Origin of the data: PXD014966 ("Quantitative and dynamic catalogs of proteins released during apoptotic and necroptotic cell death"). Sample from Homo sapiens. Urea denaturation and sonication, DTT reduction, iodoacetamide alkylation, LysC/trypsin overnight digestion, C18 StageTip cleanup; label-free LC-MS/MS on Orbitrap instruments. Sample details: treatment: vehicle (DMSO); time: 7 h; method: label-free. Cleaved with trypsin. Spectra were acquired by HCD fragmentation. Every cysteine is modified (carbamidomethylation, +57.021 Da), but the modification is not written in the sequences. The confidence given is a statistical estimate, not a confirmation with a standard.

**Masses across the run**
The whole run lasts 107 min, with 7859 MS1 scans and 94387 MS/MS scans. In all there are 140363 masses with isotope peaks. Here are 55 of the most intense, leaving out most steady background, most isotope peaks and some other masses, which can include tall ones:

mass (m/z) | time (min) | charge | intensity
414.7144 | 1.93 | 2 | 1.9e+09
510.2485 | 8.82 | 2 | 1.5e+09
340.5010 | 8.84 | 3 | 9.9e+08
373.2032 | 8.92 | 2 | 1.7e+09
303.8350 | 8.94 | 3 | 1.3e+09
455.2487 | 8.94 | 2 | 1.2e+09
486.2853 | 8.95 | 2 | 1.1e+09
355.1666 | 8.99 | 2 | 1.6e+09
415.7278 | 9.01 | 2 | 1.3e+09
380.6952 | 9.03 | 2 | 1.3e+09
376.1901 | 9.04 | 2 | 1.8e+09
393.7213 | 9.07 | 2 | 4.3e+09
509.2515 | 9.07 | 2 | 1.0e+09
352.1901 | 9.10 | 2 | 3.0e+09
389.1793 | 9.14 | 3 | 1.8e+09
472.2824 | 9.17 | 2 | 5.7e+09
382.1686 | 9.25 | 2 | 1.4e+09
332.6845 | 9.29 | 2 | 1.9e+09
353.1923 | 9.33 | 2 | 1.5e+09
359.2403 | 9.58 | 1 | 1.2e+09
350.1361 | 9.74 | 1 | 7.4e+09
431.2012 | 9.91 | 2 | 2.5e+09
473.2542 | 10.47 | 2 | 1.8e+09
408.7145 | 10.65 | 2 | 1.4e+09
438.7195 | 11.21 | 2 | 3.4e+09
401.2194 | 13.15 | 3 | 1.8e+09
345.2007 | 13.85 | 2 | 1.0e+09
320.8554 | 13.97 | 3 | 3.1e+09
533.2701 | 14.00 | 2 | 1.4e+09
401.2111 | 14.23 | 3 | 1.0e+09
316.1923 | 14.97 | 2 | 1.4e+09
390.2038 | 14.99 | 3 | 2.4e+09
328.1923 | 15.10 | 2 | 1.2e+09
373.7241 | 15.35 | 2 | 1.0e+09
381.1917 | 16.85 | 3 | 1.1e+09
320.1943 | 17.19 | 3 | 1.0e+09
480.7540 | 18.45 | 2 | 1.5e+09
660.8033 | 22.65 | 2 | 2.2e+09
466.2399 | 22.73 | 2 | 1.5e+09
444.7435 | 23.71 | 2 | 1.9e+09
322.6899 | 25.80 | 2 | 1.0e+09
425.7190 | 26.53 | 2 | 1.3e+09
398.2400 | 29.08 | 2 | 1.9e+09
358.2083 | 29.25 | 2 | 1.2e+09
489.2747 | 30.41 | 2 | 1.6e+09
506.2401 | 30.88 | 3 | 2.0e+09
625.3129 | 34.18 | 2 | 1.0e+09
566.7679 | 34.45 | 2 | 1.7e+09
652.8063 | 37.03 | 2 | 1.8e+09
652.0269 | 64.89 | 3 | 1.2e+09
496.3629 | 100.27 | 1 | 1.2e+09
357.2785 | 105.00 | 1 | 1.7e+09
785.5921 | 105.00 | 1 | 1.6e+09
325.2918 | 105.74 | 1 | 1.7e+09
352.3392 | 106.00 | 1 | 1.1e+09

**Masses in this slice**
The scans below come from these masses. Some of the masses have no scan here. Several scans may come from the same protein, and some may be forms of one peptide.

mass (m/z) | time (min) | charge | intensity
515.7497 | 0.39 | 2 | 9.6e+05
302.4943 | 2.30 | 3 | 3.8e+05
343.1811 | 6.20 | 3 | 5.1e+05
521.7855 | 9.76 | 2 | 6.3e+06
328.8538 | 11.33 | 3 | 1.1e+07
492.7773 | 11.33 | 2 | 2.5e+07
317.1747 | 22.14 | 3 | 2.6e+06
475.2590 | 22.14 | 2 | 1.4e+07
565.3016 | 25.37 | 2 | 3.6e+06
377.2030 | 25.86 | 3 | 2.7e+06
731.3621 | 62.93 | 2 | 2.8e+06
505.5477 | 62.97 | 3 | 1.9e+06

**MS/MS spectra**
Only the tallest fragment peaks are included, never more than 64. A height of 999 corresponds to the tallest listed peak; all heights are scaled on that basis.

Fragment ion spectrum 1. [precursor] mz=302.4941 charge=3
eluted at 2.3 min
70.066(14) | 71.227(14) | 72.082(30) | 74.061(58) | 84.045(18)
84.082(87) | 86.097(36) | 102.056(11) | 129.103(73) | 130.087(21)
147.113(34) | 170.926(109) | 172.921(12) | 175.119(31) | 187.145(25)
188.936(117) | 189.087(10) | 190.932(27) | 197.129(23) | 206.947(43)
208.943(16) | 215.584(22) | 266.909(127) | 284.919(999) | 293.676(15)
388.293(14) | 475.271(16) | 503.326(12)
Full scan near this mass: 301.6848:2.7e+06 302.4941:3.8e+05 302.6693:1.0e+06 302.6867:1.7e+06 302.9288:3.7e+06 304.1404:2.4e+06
Explained peaks:
a1: 74.061
y1: 175.119
imm(V): 72.082
imm(P): 70.066
Best match: TVGSTSTPR, weak, 60%
Source protein: Membrane-associated tyrosine- and threonine-specific cdc2-inhibitory kinase (PKMYT1, Q99640), if the peptide is right

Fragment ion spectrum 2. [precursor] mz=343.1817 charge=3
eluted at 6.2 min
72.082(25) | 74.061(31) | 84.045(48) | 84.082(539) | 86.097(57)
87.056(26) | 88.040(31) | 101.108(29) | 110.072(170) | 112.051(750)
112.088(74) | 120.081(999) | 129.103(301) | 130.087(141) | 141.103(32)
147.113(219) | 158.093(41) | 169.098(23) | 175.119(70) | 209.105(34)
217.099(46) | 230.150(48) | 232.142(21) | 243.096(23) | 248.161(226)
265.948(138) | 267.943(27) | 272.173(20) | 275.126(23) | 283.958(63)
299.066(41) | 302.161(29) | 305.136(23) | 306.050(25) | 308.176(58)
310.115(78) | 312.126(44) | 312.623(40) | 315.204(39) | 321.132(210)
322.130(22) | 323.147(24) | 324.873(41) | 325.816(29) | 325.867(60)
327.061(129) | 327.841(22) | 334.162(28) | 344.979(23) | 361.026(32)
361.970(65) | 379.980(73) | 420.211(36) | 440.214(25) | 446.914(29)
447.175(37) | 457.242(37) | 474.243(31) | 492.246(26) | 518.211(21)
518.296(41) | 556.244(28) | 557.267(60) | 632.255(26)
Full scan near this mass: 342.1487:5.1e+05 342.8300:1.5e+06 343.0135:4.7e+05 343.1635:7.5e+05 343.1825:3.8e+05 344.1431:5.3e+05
Explained peaks: -
Best match: unidentified

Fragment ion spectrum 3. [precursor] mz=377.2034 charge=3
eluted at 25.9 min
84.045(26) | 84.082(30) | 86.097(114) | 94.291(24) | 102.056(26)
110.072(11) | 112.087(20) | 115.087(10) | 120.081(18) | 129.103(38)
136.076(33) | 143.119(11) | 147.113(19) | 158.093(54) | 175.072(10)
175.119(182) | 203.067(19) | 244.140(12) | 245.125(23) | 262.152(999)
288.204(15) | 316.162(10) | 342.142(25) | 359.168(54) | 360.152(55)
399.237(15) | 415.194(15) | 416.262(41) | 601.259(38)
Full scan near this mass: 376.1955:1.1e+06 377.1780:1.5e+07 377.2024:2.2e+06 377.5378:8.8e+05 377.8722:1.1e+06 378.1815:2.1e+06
Explained peaks:
y1: 175.119
imm(L/I): 86.097
y1-NH3: 158.093
y3: 416.262
b5: 601.259
imm(E): 102.056
imm(E-H2O): 84.045
imm(R-NH3): 112.087
b3: 415.194
y3-NH3: 399.237
y2: 288.204
Best match: REEEGLQLR, weak, 50%; else REEEGIQLR, weak, 50%
Source protein: Importin subunit alpha-5 (KPNA1, P52294) (or a close relative)

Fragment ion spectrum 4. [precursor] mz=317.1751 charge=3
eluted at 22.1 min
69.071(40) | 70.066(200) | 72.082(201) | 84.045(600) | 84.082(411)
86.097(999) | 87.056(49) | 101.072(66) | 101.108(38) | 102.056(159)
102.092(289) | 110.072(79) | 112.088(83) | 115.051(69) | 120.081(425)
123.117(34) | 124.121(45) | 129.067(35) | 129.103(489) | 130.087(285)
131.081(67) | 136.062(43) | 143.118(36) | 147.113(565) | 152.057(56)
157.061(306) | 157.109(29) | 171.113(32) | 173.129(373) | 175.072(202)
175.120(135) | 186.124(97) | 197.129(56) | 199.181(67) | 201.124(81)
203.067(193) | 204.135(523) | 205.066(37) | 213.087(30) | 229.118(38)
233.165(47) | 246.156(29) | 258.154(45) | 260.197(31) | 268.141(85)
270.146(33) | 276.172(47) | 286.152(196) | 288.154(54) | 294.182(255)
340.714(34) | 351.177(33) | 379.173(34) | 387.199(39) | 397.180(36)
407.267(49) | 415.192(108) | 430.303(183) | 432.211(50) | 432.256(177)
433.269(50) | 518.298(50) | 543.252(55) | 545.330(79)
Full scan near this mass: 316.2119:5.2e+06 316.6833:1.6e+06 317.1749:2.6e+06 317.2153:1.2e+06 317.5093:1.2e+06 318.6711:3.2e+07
Explained peaks:
imm(L/I): 86.097
imm(E-H2O): 84.045
y1: 147.113
y3++: 204.135
y1-H2O: 129.103
imm(F): 120.081
imm(K-NH3): 84.082
y1-NH3: 130.087
y2: 294.182
b2: 286.152
imm(E): 102.056
b3: 415.192
b2-H2O: 268.141
imm(R-NH3): 112.088
imm(Q): 101.072
b4: 543.252
y4-NH3: 518.298
y3: 407.267
y2-H2O: 276.172
a2: 258.154
a3: 387.199
imm(K): 101.108
b3-H2O: 397.180
Best match: REEQLFK, strong, 90%
Source protein: Importin subunit alpha-5 (KPNA1, P52294) (or a close relative)

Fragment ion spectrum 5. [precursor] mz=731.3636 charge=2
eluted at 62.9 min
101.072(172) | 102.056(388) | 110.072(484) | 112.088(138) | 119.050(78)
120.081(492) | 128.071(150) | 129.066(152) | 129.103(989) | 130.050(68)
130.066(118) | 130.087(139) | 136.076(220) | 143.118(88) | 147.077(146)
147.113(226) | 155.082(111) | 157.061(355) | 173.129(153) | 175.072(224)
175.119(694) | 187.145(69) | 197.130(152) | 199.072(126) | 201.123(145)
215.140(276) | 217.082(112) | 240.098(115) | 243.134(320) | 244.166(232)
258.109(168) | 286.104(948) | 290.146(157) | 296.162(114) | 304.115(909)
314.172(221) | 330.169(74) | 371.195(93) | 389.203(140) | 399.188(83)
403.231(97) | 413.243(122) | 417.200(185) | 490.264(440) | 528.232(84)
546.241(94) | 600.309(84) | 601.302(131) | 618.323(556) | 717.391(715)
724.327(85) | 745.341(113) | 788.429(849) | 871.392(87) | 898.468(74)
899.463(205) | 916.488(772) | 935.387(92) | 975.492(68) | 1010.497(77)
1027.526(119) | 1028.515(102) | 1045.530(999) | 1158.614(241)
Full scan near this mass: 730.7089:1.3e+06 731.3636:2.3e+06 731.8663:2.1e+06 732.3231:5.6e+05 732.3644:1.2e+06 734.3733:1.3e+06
Explained peaks:
y9: 1045.530
b3-H2O: 286.104
b3: 304.115
y7: 788.429
y8: 916.488
y6: 717.391
y1: 175.119
y5: 618.323
y4: 490.264
imm(E): 102.056
b2-H2O: 157.061
internal EI: 243.134
internal EI-CO: 215.140
y10: 1158.614
b2: 175.072
y8-NH3: 899.463
b4: 417.200
imm(Q): 101.072
internal EQ: 258.109
y2: 290.146
internal SL-CO: 173.129
a2: 147.077
internal SL: 201.123
a4: 389.203
imm(R-NH3): 112.088
y5-NH3: 601.302
internal SE-H2O: 199.072
y9-H2O: 1027.526
internal EQ-H2O: 240.098
b7: 745.341
internal SE: 217.082
y3: 403.231
b5: 546.241
internal IEQ: 371.195
b5-H2O: 528.232
y5-H2O: 600.309
b4-H2O: 399.188
internal SEI: 330.169
Best match: SSEIEQAVQSLDR, very strong, 99%
Source protein: Actin-related protein 2/3 complex subunit 5-like protein (ARPC5L, Q9BPX5)

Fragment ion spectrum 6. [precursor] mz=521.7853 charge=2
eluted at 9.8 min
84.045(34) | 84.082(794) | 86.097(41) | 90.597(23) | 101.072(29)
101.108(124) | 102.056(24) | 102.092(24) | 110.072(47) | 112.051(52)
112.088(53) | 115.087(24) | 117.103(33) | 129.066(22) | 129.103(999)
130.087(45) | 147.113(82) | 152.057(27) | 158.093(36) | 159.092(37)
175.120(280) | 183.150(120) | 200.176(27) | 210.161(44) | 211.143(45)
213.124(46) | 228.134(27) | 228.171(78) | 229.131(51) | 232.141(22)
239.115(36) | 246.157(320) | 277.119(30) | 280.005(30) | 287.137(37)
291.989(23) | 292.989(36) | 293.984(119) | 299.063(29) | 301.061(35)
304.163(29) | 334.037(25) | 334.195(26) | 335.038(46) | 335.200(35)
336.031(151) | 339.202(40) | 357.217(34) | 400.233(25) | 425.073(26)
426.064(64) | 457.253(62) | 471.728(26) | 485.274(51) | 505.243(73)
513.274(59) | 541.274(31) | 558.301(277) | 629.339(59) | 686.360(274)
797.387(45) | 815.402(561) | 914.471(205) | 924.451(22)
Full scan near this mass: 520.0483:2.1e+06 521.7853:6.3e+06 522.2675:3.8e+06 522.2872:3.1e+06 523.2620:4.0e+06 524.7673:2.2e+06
Explained peaks:
imm(K-NH3): 84.082
y8: 815.402
y1: 175.120
y5: 558.301
y7: 686.360
y9: 914.471
a1: 101.108
b2: 228.171
y6: 629.339
prec-NH3++: 513.274
imm(R-NH3): 112.088
b5: 485.274
b2-NH3: 211.143
y8-H2O: 797.387
b2-H2O: 210.161
b3-H2O: 339.202
internal TQG: 287.137
y1-NH3: 158.093
imm(E-H2O): 84.045
b3: 357.217
y5-NH3: 541.274
imm(Q): 101.072
a2: 200.176
imm(E): 102.056
y2: 232.141
Best match: KVEGAPTQGR, very strong, 99%
Source protein: Ribosome-binding protein 1 (RRBP1, Q9P2E9)

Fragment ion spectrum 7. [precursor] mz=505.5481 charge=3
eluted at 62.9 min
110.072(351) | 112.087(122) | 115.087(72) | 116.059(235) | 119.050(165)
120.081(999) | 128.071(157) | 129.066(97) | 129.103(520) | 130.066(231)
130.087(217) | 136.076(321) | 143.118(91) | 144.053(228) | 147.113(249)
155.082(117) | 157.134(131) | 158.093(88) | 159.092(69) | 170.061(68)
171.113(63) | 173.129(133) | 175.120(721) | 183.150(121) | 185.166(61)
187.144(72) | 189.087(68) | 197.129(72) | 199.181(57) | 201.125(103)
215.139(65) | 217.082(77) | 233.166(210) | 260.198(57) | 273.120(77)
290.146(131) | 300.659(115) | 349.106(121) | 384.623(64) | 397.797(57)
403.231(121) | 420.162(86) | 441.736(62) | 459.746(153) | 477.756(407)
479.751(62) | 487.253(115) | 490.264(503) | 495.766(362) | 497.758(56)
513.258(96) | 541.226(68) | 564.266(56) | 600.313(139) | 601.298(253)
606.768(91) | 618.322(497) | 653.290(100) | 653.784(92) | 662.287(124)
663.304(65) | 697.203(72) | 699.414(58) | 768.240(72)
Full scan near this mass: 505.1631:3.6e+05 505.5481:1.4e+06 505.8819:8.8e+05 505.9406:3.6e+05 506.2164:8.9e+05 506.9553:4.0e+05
Explained peaks:
y1: 175.120
y4: 490.264
y5: 618.322
y5-NH3: 601.298
y5-H2O: 600.313
y2: 290.146
imm(R-NH3): 112.087
y3: 403.231
y5-H2O++: 300.659
y1-NH3: 158.093
y2-NH3: 273.120
Best match: SSEIEQAVQSLDR + an iron(III) ion in place of three protons (+52.911 Da) (site open), weak, 40%
Source protein: Actin-related protein 2/3 complex subunit 5-like protein (ARPC5L, Q9BPX5), if the peptide is right

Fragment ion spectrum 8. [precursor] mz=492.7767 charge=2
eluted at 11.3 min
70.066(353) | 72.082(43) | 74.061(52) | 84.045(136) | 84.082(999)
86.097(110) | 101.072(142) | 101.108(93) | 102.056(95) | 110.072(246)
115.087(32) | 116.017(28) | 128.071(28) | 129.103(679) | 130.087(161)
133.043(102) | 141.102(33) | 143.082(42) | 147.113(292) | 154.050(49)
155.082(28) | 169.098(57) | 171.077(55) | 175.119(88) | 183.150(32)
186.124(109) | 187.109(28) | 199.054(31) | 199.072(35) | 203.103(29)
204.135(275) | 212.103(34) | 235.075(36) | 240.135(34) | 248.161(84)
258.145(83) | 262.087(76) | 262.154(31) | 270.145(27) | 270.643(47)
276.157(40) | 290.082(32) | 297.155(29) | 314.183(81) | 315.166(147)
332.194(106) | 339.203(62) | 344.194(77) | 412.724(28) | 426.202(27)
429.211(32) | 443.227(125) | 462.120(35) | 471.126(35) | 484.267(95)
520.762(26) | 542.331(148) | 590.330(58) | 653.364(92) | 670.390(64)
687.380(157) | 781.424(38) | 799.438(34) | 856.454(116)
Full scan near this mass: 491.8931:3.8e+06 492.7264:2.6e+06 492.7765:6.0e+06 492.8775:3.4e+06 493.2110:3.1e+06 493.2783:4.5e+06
Explained peaks:
imm(K-NH3): 84.082
y1-H2O: 129.103
imm(P): 70.066
y1: 147.113
y2: 204.135
y1-NH3: 130.087
y5: 542.331
b3: 315.166
imm(Q): 101.072
imm(E-H2O): 84.045
b5: 443.227
y9: 856.454
imm(L/I): 86.097
b2: 186.124
y3: 332.194
prec-NH3++: 484.267
imm(E): 102.056
a1: 101.108
b7: 653.364
y3-H2O: 314.183
y7: 670.390
internal PIQ: 339.203
b2-NH3: 169.098
b6++: 270.643
b8: 781.424
y8: 799.438
b3-H2O: 297.155
y2-NH3: 187.109
b5-NH3: 426.202
Best match: KGEGAPIQGK, very strong, 99%
Source protein: Ribosome-binding protein 1 (RRBP1, Q9P2E9)

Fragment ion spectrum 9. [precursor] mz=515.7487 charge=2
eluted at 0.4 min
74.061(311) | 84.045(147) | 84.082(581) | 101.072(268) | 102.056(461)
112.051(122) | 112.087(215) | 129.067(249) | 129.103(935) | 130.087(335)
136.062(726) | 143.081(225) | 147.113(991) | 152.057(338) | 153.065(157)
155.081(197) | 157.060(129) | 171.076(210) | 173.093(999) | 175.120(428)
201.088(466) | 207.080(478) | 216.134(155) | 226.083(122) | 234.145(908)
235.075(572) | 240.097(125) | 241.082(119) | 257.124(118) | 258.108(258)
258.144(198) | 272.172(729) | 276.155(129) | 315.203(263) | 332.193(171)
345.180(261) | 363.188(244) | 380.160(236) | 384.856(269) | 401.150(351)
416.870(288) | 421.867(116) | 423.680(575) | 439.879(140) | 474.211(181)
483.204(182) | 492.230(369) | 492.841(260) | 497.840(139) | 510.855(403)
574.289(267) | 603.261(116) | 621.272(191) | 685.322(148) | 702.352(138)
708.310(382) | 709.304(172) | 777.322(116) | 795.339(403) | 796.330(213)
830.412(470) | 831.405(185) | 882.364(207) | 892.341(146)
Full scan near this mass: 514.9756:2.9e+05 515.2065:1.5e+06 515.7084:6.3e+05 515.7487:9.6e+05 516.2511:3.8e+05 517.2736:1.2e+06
Explained peaks:
a2: 173.093
y1: 147.113
y1-H2O: 129.103
imm(K-NH3): 84.082
y8: 830.412
b2: 201.088
imm(E): 102.056
y1-NH3: 130.087
imm(Q): 101.072
y5: 574.289
b3: 258.108
y2-NH3: 258.144
y3: 332.193
y6-NH3: 685.322
imm(E-H2O): 84.045
y6: 702.352
b3-H2O: 240.097
internal GAQ: 257.124
Best match: AEGAQNQGQK, very strong, 99%
Source protein: Ribosome-binding protein 1 (RRBP1, Q9P2E9)
Further peaks fit a co-eluting peptide: M(ox)SSSEEESK, 2+, precursor 515.21. Ions: y2 234.145, b2 235.075, y3 363.188, y4 492.230, y5 621.272, y7 795.339, y8 882.364

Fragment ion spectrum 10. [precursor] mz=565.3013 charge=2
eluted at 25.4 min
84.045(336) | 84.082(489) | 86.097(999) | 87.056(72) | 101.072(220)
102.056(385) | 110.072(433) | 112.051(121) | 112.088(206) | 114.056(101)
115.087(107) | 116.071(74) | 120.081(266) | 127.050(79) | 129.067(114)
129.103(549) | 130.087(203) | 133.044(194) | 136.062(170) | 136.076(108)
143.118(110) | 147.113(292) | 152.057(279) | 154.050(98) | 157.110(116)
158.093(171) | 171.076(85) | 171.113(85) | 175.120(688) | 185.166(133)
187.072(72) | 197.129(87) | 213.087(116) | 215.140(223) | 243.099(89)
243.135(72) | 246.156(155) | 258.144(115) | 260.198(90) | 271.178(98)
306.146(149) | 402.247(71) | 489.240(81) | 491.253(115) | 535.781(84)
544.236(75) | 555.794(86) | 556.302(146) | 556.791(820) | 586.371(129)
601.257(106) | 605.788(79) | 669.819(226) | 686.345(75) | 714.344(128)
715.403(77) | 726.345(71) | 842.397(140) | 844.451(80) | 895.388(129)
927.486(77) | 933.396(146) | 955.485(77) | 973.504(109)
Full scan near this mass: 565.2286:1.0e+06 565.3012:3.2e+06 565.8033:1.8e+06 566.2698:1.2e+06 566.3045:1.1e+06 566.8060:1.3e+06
Explained peaks:
imm(L/I): 86.097
prec-NH3++: 556.791
y1: 175.120
imm(E): 102.056
imm(E-H2O): 84.045
imm(Q): 101.072
imm(R-NH3): 112.088
y1-NH3: 158.093
prec-H2O++: 556.302
b7: 842.397
y5: 586.371
b6: 714.344
y1-H2O: 157.110
y8: 973.504
b5: 601.257
y2-NH3: 271.178
y7: 844.451
b8: 955.485
a8: 927.486
y6: 715.403
b4: 544.236
a6: 686.345
Best match: REEEGLQLR, weak, 50%; else REEEGIQLR, weak, 50%
Source protein: Importin subunit alpha-5 (KPNA1, P52294) (or a close relative)

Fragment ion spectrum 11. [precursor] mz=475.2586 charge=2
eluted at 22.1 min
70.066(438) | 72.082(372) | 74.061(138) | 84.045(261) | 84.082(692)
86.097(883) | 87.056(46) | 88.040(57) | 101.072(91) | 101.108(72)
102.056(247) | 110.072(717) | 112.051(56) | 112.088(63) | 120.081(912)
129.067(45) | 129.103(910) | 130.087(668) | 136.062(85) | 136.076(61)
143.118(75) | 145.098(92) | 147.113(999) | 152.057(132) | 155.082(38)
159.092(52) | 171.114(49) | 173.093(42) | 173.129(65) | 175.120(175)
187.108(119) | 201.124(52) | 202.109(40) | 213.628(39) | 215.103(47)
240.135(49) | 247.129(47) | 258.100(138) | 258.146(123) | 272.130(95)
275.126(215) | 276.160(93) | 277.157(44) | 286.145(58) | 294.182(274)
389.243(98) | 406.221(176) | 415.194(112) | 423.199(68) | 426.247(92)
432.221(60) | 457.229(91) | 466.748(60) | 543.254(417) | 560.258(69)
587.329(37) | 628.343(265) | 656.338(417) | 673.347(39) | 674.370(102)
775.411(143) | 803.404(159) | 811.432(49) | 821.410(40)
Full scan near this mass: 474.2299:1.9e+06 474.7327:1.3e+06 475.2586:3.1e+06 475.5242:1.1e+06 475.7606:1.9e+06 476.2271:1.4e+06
The same neutral mass as scan 4, at another charge and at about the same time. Recurring here: scan 4's b3, b4, y1 and y2.
Explained peaks:
y1: 147.113
imm(F): 120.081
y1-H2O: 129.103
imm(L/I): 86.097
imm(K-NH3): 84.082
y1-NH3: 130.087
b5: 656.338
b4: 543.254
y2: 294.182
a5: 628.343
imm(E-H2O): 84.045
imm(E): 102.056
b6: 803.404
a6: 775.411
b3: 415.194
b4++: 272.130
imm(Q): 101.072
imm(K): 101.108
imm(R-NH3): 112.088
prec-NH3++: 466.748
y2-NH3: 277.157
Best match: REEQLFK, strong, 95%
Source protein: Importin subunit alpha-5 (KPNA1, P52294) (or a close relative)

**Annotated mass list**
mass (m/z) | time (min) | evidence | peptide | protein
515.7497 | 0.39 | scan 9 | AEGAQNQGQK | RRBP1
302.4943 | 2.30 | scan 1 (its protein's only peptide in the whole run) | TVGSTSTPR (uncertain) | PKMYT1, if the peptide is right (rests on one peptide)
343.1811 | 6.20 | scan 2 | unassigned | -
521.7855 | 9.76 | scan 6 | KVEGAPTQGR | RRBP1
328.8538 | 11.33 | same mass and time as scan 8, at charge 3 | KGEGAPIQGK | RRBP1
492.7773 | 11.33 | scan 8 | KGEGAPIQGK | RRBP1
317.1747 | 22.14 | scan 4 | REEQLFK | KPNA1 (or a close relative)
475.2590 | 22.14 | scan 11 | REEQLFK | KPNA1 (or a close relative)
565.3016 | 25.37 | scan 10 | REEEGLQLR (I or L uncertain) | KPNA1 (or a close relative)
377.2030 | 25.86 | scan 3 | REEEGLQLR (I or L uncertain) | KPNA1 (or a close relative)
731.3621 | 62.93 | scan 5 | SSEIEQAVQSLDR | ARPC5L
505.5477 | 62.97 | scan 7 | SSEIEQAVQSLDR with an iron(III) ion in place of three protons (+52.911 Da) (unlocalised) (only a guess) | ARPC5L, if the peptide is right

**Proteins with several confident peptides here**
- Scans 3, 4, 10 and 11: 2 peptides of Importin subunit alpha-5 (KPNA1, P52294). These scans cover residues 28-36 and 40-46 of its 538 residues. Each could also come from a close relative.
- Scans 6, 8 and 9: 3 peptides of Ribosome-binding protein 1 (RRBP1, Q9P2E9). These scans cover residues 281-290, 502-511 and 539-548 of its 1410 residues.